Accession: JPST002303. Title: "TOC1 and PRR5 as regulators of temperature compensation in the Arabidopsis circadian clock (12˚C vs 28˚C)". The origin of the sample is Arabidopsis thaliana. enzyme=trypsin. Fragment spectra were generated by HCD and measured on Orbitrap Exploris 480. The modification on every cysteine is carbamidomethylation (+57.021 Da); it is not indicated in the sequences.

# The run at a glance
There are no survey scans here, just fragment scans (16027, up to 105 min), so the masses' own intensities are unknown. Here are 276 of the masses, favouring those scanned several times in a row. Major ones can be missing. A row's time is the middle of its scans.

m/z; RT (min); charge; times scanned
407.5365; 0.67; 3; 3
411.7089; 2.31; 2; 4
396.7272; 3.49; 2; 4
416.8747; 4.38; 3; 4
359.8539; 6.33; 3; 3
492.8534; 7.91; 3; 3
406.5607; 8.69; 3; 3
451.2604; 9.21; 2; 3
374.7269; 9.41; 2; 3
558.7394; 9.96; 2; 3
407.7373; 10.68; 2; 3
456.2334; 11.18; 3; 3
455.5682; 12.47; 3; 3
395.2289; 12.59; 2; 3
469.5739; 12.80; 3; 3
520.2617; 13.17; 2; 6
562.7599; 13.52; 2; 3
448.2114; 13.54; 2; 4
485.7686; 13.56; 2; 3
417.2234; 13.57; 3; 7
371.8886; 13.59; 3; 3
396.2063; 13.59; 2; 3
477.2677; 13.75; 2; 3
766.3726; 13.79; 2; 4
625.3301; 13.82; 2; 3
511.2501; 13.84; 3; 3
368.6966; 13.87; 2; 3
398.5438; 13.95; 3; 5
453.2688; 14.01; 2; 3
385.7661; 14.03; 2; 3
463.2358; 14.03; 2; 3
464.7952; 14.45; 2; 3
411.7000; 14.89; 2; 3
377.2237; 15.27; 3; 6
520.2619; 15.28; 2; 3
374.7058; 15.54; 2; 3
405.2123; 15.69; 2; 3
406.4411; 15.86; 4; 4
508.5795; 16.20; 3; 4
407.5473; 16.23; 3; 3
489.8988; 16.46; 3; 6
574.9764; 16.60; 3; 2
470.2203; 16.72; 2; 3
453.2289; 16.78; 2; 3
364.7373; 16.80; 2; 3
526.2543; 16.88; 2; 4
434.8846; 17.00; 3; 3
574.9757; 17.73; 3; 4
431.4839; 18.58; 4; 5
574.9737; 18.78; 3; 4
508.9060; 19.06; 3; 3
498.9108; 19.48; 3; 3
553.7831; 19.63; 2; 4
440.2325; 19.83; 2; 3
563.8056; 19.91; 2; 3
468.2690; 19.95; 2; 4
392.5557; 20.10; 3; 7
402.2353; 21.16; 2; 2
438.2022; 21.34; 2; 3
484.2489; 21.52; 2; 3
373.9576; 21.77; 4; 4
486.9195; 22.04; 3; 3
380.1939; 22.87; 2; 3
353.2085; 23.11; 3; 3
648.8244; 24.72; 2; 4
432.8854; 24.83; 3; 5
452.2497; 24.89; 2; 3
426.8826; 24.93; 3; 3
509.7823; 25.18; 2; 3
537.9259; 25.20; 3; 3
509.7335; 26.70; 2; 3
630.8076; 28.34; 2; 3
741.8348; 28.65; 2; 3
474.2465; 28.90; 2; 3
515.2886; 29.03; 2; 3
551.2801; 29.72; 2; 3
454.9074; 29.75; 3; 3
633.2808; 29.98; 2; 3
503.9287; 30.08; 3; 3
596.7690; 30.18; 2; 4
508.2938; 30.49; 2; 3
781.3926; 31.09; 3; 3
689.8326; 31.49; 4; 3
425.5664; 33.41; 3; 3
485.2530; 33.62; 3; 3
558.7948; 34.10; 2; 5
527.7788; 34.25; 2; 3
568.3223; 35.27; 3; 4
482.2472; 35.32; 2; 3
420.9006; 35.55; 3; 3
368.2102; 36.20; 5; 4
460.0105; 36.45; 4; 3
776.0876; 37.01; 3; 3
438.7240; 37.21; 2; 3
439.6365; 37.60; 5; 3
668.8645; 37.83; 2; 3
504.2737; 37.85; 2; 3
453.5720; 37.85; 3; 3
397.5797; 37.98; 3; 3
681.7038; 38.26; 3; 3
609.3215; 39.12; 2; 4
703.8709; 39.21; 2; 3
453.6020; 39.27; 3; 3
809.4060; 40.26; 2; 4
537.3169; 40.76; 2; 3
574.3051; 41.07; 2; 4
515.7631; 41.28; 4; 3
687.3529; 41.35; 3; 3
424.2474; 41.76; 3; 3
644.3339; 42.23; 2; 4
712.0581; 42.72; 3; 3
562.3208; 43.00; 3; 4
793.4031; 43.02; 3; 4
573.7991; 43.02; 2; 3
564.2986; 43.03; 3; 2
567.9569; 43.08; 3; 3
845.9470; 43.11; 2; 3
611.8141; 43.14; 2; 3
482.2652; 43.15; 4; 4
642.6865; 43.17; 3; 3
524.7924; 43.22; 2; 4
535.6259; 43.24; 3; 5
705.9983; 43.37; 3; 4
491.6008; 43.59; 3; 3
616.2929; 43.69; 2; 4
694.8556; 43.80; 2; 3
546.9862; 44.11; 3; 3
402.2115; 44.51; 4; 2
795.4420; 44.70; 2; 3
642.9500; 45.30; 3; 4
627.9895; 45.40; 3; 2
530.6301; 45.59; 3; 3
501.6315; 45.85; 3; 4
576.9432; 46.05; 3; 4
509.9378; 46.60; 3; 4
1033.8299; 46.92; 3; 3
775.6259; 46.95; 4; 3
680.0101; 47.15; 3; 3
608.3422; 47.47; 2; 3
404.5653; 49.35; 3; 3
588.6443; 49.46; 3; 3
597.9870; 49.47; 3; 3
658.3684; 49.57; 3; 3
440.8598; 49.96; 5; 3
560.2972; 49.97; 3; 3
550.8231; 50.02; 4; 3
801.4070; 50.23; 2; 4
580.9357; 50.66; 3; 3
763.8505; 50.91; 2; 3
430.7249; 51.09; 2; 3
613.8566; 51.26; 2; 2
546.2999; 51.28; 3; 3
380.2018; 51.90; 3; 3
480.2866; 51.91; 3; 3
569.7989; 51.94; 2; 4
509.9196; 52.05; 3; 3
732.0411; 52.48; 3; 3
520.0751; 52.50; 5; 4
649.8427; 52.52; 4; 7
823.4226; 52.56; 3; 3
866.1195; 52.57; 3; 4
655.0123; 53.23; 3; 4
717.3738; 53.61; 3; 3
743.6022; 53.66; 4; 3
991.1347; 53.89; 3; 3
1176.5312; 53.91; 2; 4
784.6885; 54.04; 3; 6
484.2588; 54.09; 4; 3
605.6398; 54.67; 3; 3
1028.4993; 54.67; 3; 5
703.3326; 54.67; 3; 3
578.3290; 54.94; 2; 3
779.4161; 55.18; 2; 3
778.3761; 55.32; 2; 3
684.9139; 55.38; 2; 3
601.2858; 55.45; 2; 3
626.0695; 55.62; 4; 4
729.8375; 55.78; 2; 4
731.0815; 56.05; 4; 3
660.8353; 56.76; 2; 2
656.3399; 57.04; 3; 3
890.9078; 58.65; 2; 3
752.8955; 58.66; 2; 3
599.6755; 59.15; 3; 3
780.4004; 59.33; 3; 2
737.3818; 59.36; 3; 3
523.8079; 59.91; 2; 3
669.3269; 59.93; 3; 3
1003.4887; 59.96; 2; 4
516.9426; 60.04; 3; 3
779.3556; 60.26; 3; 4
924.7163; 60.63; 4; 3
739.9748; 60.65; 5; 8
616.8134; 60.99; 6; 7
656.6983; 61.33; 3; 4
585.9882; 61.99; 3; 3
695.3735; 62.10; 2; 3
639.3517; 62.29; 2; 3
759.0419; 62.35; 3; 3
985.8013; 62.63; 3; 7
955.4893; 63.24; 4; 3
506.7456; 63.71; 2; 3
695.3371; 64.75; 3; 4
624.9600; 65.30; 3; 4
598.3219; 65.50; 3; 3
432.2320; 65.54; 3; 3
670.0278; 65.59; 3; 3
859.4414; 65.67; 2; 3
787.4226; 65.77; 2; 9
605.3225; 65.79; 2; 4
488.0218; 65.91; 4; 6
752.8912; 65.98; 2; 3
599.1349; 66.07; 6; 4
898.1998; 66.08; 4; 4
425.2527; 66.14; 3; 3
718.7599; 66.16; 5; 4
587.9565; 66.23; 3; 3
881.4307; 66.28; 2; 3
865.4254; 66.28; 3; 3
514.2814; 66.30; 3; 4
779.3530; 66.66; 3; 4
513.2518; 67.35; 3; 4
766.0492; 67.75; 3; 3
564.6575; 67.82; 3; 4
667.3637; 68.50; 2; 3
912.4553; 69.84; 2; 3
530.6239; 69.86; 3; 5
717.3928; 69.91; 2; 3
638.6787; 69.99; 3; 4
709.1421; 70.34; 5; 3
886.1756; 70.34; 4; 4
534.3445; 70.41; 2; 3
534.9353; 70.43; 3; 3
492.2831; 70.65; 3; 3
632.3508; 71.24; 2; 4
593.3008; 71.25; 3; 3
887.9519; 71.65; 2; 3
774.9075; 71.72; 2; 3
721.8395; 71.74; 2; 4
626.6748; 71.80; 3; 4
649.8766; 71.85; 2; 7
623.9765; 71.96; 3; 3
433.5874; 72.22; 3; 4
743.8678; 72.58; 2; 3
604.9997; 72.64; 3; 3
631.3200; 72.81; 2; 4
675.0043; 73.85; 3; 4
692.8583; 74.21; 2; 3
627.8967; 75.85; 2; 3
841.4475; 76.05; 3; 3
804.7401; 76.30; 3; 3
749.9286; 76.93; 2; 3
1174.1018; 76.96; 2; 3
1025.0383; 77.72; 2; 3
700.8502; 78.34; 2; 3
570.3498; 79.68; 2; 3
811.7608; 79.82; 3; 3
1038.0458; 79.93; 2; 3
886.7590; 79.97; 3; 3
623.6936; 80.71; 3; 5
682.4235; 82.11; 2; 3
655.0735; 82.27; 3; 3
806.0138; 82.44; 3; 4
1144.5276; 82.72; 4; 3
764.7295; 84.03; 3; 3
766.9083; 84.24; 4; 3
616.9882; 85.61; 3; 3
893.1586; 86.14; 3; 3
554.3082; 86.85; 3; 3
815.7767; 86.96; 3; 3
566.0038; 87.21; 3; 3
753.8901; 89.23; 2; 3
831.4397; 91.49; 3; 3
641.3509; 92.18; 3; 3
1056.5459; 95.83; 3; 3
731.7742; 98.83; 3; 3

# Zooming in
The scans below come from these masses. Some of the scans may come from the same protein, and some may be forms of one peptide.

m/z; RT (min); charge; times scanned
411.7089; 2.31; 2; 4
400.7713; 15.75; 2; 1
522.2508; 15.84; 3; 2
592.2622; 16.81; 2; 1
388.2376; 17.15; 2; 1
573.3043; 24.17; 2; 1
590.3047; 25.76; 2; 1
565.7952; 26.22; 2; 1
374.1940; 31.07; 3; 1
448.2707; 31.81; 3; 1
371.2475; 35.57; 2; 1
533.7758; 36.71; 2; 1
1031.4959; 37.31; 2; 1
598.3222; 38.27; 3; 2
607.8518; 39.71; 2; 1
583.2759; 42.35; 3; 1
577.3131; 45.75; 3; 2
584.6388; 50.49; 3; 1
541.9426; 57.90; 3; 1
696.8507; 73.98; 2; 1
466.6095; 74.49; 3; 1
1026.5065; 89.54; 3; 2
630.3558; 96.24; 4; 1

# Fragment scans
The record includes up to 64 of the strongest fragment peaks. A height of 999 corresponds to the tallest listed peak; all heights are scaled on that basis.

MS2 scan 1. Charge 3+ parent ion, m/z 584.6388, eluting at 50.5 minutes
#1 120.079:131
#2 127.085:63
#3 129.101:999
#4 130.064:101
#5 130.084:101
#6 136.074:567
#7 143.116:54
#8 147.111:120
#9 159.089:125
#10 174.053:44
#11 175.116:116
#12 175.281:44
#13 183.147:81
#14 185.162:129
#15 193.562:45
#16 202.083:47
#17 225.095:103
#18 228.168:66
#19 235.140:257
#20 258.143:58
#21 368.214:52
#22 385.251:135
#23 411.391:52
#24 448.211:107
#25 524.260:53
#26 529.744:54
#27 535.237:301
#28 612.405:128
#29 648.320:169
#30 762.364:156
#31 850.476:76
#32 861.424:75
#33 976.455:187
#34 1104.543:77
Assignments:
120.08  imm. F
159.09  imm. W
175.12  y1
228.17  b2
448.21  y4
535.24  y5
648.32  y6
762.36  y7
861.42  y8
976.46  y9
1104.54  y10
Leading candidate: KVWSFKDVNLSSGER, probability 0.99

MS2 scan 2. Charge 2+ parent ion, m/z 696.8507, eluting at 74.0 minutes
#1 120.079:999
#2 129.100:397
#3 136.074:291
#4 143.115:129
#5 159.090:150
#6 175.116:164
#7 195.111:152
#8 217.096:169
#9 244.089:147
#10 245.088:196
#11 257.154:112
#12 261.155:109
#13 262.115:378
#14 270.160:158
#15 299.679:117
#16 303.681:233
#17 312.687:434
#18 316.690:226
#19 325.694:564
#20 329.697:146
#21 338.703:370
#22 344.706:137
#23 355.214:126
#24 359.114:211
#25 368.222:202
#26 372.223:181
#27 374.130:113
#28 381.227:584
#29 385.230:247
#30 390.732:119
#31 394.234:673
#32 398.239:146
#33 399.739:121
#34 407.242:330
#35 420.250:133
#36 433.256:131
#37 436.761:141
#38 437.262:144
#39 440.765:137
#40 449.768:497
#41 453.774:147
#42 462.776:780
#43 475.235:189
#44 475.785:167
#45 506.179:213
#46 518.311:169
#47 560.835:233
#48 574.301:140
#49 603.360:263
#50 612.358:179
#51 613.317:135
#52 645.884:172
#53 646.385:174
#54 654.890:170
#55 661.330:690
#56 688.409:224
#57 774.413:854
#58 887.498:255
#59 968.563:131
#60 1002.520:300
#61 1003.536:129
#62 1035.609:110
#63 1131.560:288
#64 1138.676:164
Assignments:
120.08  imm. F
159.09  imm. W
175.12  y1
245.09  b2-17
262.12  b2
359.11  int(NED)
374.13  b3-17
475.24  y3
506.18  b4
574.30  y4
661.33  y5
774.41  y6
887.50  y7
1002.52  y8
1131.56  y9
Leading candidate: FNEDIISVWNR, probability 0.99

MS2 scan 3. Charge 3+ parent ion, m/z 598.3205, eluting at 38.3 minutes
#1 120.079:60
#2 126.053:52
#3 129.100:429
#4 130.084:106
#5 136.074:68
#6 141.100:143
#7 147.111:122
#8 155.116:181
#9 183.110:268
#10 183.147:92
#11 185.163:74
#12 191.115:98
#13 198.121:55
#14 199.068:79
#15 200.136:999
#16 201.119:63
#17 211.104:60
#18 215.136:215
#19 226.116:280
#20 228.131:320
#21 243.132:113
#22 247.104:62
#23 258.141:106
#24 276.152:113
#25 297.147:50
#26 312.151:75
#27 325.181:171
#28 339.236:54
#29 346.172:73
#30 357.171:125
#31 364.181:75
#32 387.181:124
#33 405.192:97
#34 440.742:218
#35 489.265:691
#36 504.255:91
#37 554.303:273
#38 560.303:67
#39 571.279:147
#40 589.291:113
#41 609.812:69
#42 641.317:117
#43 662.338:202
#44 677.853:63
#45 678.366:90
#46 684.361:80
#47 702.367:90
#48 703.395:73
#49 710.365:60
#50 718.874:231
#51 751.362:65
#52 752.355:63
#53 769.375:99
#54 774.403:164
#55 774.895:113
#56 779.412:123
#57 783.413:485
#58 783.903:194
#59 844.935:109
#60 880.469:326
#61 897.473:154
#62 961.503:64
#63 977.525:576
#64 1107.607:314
Assignments:
129.10  y1-18
130.08  y1-17
147.11  y1
183.11  int(LS-18)
200.14  a2
201.12  int(LS)
211.10  b2-17
215.14  int(LE-28)
228.13  b2
243.13  int(LE)
258.14  y2-18
276.15  y2
339.24  int(PIK)
357.17  b3
387.18  y3-18
405.19  y3
504.26  y4
554.30  y9(2+)
609.81  y10-18(2+)
641.32  y5
662.34  y11(2+)
710.37  y12-17(2+)
718.87  y12(2+)
751.36  y6-18
752.36  y6-17
769.38  y6
774.40  y13-18(2+)
774.90  y13-17(2+)
897.47  y7
1107.61  y9
Leading candidate: NLELSEPIKQHVEEK, probability 0.99

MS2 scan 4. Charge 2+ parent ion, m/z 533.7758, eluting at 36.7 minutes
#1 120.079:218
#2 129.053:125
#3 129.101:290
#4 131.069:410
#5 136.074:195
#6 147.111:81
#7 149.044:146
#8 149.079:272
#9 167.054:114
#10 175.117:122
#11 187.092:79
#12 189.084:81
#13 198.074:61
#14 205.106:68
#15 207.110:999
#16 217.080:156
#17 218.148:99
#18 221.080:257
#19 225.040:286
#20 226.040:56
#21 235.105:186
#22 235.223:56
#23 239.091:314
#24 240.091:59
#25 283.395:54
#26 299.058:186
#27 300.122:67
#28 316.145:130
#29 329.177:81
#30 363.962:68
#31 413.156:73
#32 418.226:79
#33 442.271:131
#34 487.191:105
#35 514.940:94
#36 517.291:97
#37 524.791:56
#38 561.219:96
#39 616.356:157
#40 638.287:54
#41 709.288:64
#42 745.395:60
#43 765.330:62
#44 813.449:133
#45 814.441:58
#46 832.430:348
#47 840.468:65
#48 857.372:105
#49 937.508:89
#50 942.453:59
Assignments:
120.08  imm. F
129.10  y1-18
147.11  y1
207.11  a2
218.15  y2
235.11  b2
316.15  int(SEV)
329.18  y3-18
418.23  y4
517.29  y5
616.36  y6
745.40  y7
832.43  y8
Leading candidate: SFSEVVAEAK, probability 0.99

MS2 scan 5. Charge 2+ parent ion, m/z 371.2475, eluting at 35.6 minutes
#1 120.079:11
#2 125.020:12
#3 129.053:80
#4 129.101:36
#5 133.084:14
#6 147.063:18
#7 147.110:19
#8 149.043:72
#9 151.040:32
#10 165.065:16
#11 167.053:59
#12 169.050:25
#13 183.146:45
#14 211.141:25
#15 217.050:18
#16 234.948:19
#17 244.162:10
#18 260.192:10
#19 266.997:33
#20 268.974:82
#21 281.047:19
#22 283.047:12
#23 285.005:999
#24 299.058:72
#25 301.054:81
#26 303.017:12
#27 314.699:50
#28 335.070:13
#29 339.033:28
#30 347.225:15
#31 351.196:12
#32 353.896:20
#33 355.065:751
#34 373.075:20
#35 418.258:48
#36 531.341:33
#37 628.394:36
Assignments:
129.10  y1-18
147.11  y1
183.15  a2
211.14  b2
260.19  y2
314.70  y6(2+)
347.23  y3
418.26  y4
531.34  y5
628.39  y6
Leading candidate: IPIASLK, probability 0.90

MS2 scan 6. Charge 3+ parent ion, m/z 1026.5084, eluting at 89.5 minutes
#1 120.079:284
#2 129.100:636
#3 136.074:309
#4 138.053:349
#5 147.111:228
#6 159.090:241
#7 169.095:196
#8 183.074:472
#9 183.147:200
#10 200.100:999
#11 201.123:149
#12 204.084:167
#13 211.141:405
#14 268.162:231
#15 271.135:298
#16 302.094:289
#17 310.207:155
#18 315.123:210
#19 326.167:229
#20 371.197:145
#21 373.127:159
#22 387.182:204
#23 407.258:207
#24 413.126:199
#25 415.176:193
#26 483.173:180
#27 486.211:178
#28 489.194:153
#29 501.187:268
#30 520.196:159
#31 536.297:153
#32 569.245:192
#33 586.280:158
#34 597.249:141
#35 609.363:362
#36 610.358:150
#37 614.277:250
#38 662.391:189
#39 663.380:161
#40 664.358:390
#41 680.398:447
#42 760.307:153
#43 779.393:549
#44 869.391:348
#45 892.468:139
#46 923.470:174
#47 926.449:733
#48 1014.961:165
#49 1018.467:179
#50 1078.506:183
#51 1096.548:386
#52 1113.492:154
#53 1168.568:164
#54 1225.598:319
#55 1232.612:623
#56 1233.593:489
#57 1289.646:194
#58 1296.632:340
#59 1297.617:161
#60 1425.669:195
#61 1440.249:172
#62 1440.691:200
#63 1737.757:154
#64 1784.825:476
Assignments:
120.08  imm. F
129.10  y1-18
147.11  y1
169.10  int(AP)
183.07  b2-17
183.15  int(LP-28)
200.10  b2
211.14  int(LP)
271.14  b3
302.09  int(ADD)
310.21  int(PLV)
326.17  int(DLP)
371.20  int(GNKA)
407.26  y3
415.18  int(ADDL)
483.17  b5-18
489.19  int(PDFE)
501.19  b5
520.20  int(FDQE)
536.30  y4
597.25  b6-17
609.36  int(PLVGNK)
614.28  b6
664.36  y5
779.39  y6
923.47  b9
926.45  y7
1018.47  b20-17(2+)
1096.55  y9
1225.60  y10
1232.61  y22(2+)
1296.63  y11
1425.67  y12
1784.83  y15
Leading candidate: AQADDLPLVGNKAPDFEAEAVFDQEFIK, probability 0.99

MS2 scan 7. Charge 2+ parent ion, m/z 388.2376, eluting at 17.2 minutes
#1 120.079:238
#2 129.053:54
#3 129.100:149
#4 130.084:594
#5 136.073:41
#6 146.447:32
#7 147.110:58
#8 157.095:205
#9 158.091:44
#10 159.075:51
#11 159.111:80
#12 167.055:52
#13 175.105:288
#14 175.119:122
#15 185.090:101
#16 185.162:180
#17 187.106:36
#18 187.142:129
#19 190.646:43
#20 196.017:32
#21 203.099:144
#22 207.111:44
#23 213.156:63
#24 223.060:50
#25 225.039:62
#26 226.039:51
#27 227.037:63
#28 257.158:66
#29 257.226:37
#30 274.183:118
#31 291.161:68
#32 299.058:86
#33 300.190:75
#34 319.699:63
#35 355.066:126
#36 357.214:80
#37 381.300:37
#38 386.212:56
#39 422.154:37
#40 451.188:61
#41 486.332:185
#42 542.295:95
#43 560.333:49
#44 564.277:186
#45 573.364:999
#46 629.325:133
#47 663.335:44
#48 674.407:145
Assignments:
158.09  y1-17
175.11  a2
185.09  b2-18
203.10  b2
257.16  y2-17
274.18  y2
486.33  y4
573.36  y5
674.41  y6
Leading candidate: TTSVLVR, probability 0.99

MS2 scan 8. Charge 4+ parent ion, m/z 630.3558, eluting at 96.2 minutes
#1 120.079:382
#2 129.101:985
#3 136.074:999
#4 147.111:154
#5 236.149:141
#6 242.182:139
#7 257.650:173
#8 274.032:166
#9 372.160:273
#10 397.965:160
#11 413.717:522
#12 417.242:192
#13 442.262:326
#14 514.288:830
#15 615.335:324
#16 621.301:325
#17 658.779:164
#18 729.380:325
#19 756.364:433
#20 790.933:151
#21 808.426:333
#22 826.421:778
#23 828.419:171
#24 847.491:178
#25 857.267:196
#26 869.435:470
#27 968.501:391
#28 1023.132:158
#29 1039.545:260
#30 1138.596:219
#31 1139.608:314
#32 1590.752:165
Assignments:
136.07  imm. Y
242.18  int(IK)
257.65  y4(2+)
372.16  b3
413.72  y7(2+)
417.24  y3
442.26  int(IKEA)
514.29  y4
615.34  y5
729.38  y6
756.36  b7
808.43  y7-18
826.42  y7
869.44  b8
968.50  b9
1039.55  b10
1138.60  b11
1139.61  y10
Leading candidate: YAHIGDVIVAVIKEAIPNTPLER, probability 0.99

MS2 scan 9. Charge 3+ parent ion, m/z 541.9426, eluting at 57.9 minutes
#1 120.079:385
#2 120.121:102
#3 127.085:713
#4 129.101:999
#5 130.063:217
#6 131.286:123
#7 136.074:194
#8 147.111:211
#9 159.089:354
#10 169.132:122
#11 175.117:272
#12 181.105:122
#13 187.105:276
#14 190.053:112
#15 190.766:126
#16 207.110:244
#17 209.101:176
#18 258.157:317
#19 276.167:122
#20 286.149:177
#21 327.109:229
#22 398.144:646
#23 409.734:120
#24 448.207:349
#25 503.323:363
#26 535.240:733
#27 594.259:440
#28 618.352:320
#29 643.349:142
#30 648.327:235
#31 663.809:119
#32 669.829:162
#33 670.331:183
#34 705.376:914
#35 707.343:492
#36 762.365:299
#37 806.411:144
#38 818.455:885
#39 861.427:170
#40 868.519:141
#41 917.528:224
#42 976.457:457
Against scan 1, the neutral mass is about 128.09 Da lighter. Shared peaks include that scan's y1, y4, y5, y6, y7, y8 and y9.
Assignments:
120.08  imm. F
159.09  imm. W
175.12  y1
258.16  a2
286.15  y2-18
448.21  y4
535.24  y5
648.33  y6
669.83  y12(2+)
670.33  y12(2+) 13C
762.37  y7
861.43  y8
976.46  y9
Leading candidate: VWSFKDVNLSSGER, probability 0.99

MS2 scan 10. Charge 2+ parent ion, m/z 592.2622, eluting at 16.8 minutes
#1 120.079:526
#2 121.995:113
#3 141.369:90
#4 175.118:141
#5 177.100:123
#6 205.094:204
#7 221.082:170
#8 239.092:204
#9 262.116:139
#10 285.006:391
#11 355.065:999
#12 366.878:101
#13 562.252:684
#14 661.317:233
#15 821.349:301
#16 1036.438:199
Assignments:
120.08  imm. F
175.12  y1
177.10  a2
205.09  b2
262.12  b3
562.25  y5
661.32  y6
821.35  y7
1036.44  y10
Leading candidate: FGGTCVGNSER, probability 0.99

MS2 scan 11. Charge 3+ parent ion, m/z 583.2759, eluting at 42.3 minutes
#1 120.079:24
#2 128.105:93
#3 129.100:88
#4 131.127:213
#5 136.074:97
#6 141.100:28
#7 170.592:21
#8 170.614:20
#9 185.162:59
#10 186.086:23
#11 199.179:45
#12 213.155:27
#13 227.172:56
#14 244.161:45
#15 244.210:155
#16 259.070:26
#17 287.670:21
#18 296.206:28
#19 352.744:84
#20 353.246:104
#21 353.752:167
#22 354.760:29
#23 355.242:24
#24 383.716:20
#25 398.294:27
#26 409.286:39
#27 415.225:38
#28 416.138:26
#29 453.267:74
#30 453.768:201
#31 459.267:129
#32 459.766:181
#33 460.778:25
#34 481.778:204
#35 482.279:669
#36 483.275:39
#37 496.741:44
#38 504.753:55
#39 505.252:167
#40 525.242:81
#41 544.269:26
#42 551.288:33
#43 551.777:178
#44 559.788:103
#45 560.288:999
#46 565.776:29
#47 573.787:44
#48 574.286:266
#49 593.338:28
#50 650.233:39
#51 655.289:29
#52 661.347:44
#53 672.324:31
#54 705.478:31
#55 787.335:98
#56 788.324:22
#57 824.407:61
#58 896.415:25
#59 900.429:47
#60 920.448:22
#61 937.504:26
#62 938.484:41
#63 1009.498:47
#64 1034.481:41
Assignments:
129.10  y1-18
136.07  imm. Y
244.16  y2
415.23  y4
544.27  y5
650.23  b6
655.29  y6-17
672.32  y6
900.43  y8
Leading candidate: YDDNAAVVIDQEGNPK, probability 0.90

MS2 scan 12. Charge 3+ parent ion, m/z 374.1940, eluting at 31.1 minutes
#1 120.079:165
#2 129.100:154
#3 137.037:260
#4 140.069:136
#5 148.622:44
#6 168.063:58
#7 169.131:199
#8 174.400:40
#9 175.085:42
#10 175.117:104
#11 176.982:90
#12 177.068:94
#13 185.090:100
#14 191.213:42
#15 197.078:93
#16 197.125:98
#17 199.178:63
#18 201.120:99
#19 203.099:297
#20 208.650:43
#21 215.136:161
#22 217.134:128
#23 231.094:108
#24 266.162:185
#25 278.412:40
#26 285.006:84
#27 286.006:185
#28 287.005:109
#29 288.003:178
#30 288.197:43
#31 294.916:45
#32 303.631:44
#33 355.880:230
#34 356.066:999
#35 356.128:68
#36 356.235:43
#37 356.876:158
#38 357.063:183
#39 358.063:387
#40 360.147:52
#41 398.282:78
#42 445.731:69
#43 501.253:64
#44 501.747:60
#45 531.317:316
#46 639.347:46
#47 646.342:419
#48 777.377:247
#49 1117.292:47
Assignments:
203.10  a2
231.09  b2
266.16  y4(2+)
398.28  int(LRK)
445.73  y7(2+)
501.25  y8-18(2+)
501.75  y8-17(2+)
531.32  y4
646.34  y5
777.38  y6
Leading candidate: TELMDLRKD, probability 0.99

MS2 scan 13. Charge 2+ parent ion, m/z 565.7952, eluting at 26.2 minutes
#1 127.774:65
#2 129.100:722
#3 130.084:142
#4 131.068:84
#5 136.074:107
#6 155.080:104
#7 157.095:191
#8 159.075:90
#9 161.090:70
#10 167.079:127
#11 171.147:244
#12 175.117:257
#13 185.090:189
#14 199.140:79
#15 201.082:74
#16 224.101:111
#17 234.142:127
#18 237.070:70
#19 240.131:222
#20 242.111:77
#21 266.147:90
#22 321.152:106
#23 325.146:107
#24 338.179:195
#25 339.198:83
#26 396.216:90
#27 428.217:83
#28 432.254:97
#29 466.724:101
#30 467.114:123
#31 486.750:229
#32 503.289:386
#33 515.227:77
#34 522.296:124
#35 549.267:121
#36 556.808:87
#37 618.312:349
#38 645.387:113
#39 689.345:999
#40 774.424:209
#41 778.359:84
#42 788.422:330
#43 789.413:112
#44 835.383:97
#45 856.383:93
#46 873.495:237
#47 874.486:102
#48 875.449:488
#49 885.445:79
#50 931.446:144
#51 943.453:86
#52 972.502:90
Assignments:
159.08  b2
175.12  y1
224.10  int(GPS-18)
242.11  int(GPS)
325.15  b4-18
432.25  y4
486.75  y10(2+)
503.29  y5
618.31  y6
689.35  y7
788.42  y8
875.45  y9
972.50  y10
Leading candidate: TGPSVADAAVSR, probability 0.99

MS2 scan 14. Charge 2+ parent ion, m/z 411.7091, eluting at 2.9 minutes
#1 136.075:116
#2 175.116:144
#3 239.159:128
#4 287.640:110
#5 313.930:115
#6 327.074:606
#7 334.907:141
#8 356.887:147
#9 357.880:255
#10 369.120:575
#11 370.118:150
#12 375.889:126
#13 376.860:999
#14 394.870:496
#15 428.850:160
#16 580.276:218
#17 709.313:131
Assignments:
175.12  y1
580.28  y5
709.31  y6
Leading candidate: IENFSGR, probability 0.90

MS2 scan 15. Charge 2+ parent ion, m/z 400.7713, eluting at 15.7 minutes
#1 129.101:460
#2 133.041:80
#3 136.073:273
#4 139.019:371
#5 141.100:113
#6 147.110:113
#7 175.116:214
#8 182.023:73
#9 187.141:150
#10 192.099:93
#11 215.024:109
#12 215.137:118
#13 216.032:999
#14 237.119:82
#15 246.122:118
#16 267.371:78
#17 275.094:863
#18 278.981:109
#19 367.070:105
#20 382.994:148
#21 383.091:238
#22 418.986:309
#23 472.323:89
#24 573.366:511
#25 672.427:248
Assignments:
175.12  y1
472.32  y4
573.37  y5
672.43  y6
Leading candidate: KVTILAR, probability 0.98

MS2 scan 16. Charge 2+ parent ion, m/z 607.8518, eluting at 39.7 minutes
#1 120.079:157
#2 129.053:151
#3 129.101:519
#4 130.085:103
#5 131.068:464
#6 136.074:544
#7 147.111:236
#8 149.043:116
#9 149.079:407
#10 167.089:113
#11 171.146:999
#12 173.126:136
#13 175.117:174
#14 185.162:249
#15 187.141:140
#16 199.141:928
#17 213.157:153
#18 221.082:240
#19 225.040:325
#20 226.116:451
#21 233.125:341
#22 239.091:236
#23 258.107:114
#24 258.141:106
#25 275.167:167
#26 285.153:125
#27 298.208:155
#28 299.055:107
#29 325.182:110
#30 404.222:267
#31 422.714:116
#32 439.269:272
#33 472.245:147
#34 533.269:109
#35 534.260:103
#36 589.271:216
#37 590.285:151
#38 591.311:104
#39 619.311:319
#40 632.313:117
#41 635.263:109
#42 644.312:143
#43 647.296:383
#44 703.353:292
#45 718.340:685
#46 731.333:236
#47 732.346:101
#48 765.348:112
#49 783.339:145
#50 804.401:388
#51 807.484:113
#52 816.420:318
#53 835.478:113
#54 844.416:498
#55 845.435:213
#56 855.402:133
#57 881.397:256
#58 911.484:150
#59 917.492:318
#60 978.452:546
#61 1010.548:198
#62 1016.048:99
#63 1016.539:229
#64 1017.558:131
Assignments:
129.10  y1-18
130.09  y1-17
147.11  y1
171.15  a2
199.14  b2
258.14  y2-17
275.17  y2
298.21  b3
632.31  y5
703.35  y6
804.40  y7
917.49  y8
1016.54  y9
Leading candidate: VVVLTAEEVQK, probability 0.99

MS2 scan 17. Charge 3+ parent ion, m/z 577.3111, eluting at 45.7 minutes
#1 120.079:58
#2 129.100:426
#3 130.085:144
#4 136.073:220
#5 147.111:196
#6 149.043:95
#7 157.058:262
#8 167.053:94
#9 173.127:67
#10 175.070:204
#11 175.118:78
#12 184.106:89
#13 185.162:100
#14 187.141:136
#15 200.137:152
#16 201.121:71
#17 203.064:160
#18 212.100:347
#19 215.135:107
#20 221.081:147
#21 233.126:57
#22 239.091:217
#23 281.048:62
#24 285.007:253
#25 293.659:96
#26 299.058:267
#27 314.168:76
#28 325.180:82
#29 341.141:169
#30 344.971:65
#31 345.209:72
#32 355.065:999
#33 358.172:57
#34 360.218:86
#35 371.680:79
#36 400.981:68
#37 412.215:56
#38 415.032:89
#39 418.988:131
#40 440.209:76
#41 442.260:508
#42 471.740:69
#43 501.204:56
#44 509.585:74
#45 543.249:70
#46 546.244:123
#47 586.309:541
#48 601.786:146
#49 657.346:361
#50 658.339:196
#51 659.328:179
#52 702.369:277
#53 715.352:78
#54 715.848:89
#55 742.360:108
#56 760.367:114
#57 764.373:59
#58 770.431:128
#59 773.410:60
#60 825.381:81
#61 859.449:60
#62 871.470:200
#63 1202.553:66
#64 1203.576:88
Assignments:
129.10  y1-18
130.09  y1-17
147.11  y1
293.66  y5(2+)
341.14  b3-17
358.17  b3
360.22  y3
371.68  b7-18(2+)
440.21  int(PENV)
471.74  b9-18(2+)
546.24  b5
586.31  y5
657.35  y6
659.33  b6
742.36  b7-18
760.37  b7
770.43  y7
859.45  b8
871.47  y8
Leading candidate: NKDSTITVTLAPENVK, probability 0.90

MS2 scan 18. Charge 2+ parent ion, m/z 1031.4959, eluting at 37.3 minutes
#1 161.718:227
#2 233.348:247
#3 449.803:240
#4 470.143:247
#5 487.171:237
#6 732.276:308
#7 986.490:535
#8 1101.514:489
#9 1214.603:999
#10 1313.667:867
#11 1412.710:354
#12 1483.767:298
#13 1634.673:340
Assignments:
732.28  b7-17
986.49  y9
1101.51  y10
1214.60  y11
1313.67  y12
1483.77  y14
Leading candidate: YDDNAAVVIDQEGNPKGTR, probability 0.90

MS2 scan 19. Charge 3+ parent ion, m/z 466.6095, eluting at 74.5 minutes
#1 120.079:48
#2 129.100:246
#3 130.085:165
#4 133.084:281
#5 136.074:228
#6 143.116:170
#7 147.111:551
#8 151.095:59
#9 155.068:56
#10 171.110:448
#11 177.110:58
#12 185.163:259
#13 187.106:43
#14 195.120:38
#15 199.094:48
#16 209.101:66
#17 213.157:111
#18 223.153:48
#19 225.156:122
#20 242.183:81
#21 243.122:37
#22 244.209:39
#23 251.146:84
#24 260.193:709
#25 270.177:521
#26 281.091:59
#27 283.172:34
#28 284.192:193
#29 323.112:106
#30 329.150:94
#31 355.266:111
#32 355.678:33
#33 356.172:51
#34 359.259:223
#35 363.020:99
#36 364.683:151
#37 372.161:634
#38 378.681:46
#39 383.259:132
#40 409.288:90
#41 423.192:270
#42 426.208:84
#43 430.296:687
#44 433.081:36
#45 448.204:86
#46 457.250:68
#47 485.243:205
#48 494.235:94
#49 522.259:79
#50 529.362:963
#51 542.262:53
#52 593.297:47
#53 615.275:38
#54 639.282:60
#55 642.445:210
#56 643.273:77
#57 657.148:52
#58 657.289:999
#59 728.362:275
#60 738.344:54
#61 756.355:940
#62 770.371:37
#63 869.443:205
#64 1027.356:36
Relative to scan 8, this peptide measures about 1120.59 Da lighter. Recurring here: scan 8's b3, b7 and b8.
Assignments:
129.10  y1-18
130.09  y1-17
136.07  imm. Y
143.12  int(IG-28)
147.11  y1
171.11  int(IG)
185.16  int(VI-28)
209.10  int(AH)
213.16  int(VI)
223.15  int(HI-28)
242.18  y2-18
243.12  b4(2+)
251.15  int(HI)
260.19  y2
270.18  int(VAV)
284.19  int(IVA)
329.15  b6(2+)
359.26  y3
372.16  b3
378.68  b7(2+)
383.26  int(VIVA)
423.19  int(HIGD)
430.30  y4
457.25  a4
485.24  b4
529.36  y5
542.26  b5
639.28  b6-18
642.45  y6
657.29  b6
728.36  a7
738.34  b7-18
756.36  b7
869.44  b8
Leading candidate: YAHIGDVIVAVIK, probability 0.99

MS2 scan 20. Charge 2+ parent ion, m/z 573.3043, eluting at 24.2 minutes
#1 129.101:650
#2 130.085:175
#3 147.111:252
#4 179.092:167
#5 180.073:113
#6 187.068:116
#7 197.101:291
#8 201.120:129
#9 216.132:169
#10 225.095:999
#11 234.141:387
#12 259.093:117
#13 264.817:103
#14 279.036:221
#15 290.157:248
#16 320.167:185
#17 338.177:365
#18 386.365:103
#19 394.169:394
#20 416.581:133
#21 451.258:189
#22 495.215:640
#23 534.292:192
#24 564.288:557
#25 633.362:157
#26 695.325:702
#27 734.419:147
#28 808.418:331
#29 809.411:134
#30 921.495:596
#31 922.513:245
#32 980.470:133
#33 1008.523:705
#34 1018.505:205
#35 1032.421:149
Assignments:
129.10  y1-18
130.09  y1-17
147.11  y1
197.10  a2
201.12  int(SL)
216.13  y2-18
225.10  b2
234.14  y2
320.17  b3-18
338.18  b3
394.17  y3
451.26  b4
495.22  y4
534.29  b5-18
564.29  p-18(2+)
633.36  b6-18
695.33  y6
808.42  y7
921.50  y8
1008.52  y9
Leading candidate: HSLITVTCSK, probability 0.99

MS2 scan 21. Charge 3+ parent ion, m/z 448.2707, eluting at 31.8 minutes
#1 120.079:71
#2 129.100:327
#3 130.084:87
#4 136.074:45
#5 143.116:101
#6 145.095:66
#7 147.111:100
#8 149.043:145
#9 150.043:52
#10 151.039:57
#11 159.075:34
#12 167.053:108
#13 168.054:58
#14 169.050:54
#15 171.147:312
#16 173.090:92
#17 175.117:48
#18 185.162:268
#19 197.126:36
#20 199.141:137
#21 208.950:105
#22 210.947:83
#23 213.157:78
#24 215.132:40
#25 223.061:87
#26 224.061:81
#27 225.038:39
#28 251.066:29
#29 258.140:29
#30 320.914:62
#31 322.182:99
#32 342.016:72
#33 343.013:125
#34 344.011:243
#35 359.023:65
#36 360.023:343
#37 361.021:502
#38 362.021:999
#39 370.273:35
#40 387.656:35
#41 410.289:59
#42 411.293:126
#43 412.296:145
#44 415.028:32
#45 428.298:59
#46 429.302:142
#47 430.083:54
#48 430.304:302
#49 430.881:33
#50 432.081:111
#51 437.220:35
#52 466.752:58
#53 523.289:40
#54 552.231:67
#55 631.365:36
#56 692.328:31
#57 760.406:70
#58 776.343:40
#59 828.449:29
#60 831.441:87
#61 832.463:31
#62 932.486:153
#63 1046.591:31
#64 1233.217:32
Compared with scan 16, the neutral mass is about 128.10 Da heavier. The peaks in common include that scan's b2 and y1. Shifted by that mass: scan 16's y5 to 760.41 (y6 here), y6 to 831.44 (y7 here), y7 to 932.49 (y8 here).
Assignments:
129.10  y1-18
130.08  y1-17
147.11  y1
171.15  a2
199.14  b2
411.29  b4
466.75  y8(2+)
523.29  y9(2+)
631.37  y5
760.41  y6
831.44  y7
932.49  y8
Leading candidate: VVVLTAEEVQKK, probability 0.99

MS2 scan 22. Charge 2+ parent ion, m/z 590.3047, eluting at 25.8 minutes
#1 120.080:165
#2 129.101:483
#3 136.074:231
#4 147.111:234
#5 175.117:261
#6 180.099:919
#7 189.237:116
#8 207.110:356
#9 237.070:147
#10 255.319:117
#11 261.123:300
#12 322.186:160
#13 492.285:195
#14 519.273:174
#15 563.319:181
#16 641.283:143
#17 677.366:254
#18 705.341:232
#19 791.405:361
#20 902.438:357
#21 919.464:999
Assignments:
120.08  imm. F
175.12  y1
261.12  b2
322.19  y2
492.29  y4
563.32  y5
677.37  y6
791.41  y7
902.44  y8-17
919.46  y8
Leading candidate: IM(+15.99)QNNAAVFR, probability 0.90

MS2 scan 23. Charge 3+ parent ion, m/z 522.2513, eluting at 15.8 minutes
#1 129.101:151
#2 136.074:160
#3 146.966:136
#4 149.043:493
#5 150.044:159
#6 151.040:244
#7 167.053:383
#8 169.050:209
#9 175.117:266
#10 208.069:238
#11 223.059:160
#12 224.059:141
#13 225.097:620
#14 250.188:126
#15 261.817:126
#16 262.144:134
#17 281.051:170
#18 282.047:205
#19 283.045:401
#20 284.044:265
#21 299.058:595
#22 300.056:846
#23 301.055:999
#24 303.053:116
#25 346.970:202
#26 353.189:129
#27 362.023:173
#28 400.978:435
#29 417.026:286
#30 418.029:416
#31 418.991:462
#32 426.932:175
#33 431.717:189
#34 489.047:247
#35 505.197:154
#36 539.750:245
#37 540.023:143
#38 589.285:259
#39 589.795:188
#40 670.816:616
Assignments:
136.07  imm. Y
175.12  y1
225.10  b2
431.72  y7(2+)
539.75  y9(2+)
589.29  y10(2+)
670.82  y11(2+)
Leading candidate: SHYVTDSVSEERR, probability 0.90

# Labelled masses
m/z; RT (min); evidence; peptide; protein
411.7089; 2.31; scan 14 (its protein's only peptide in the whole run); IENFSGR; At2g42460 (rests on one peptide)
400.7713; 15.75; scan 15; KVTILAR; AKHSDH1
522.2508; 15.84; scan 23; SHYVTDSVSEERR; NCBP
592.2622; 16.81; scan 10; FGGTCVGNSER; AKHSDH1
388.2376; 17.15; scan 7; TTSVLVR; CCT4
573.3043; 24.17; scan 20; HSLITVTCSK; At3g63540
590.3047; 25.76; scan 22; IM(+15.99)QNNAAVFR; SDH1-1
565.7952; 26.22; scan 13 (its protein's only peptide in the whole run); TGPSVADAAVSR; FIP1 (rests on one peptide)
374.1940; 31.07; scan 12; TELMDLRKD; PBF1
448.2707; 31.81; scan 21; VVVLTAEEVQKK; PATL1
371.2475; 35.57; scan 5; IPIASLK; RTNLB5
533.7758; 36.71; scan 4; SFSEVVAEAK; AKHSDH1
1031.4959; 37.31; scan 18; YDDNAAVVIDQEGNPKGTR; rpl14
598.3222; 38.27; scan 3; NLELSEPIKQHVEEK; Similarity to ribosomal protein 30S subunit (Q9FLV3)
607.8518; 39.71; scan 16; VVVLTAEEVQK; PATL1
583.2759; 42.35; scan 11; YDDNAAVVIDQEGNPK; rpl14
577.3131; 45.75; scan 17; NKDSTITVTLAPENVK; At3g16530
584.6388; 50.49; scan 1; KVWSFKDVNLSSGER; At3g16530 (or a close relative)
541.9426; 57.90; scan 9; VWSFKDVNLSSGER; At3g16530 (or a close relative)
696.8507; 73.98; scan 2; FNEDIISVWNR; NCBP
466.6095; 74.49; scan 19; YAHIGDVIVAVIK; rpl14
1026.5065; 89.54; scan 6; AQADDLPLVGNKAPDFEAEAVFDQEFIK; BAS1 (or a close relative)
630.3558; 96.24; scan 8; YAHIGDVIVAVIKEAIPNTPLER; rpl14

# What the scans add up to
- Scans 1, 9 and 17: 3 peptides of Lectin-like protein At3g16530 (At3g16530, Q9LK72). These scans cover residues 188-202 and 211-226 of its 276 residues. 2 of the peptides could also come from a close relative.
- Scans 2 and 23: 2 peptides of Eukaryotic translation initiation factor NCBP (NCBP, Q9FK59). These scans cover residues 22-34 and 162-172 of its 221 residues.
- Scans 4, 10 and 15: 3 peptides of Bifunctional aspartokinase/homoserine dehydrogenase 1, chloroplastic (AKHSDH1, Q9SA18). These scans cover residues 89-99, 741-750 and 771-777 of its 911 residues.
- Scans 8, 11, 18 and 19: 4 peptides of Large ribosomal subunit protein uL14c (rpl14, P56792). These scans cover residues 32-54 and 79-97 of its 122 residues.
- Scans 16 and 21: 2 peptides of Patellin-1 (PATL1, Q56WK6). These scans cover residues 84-95 of its 573 residues.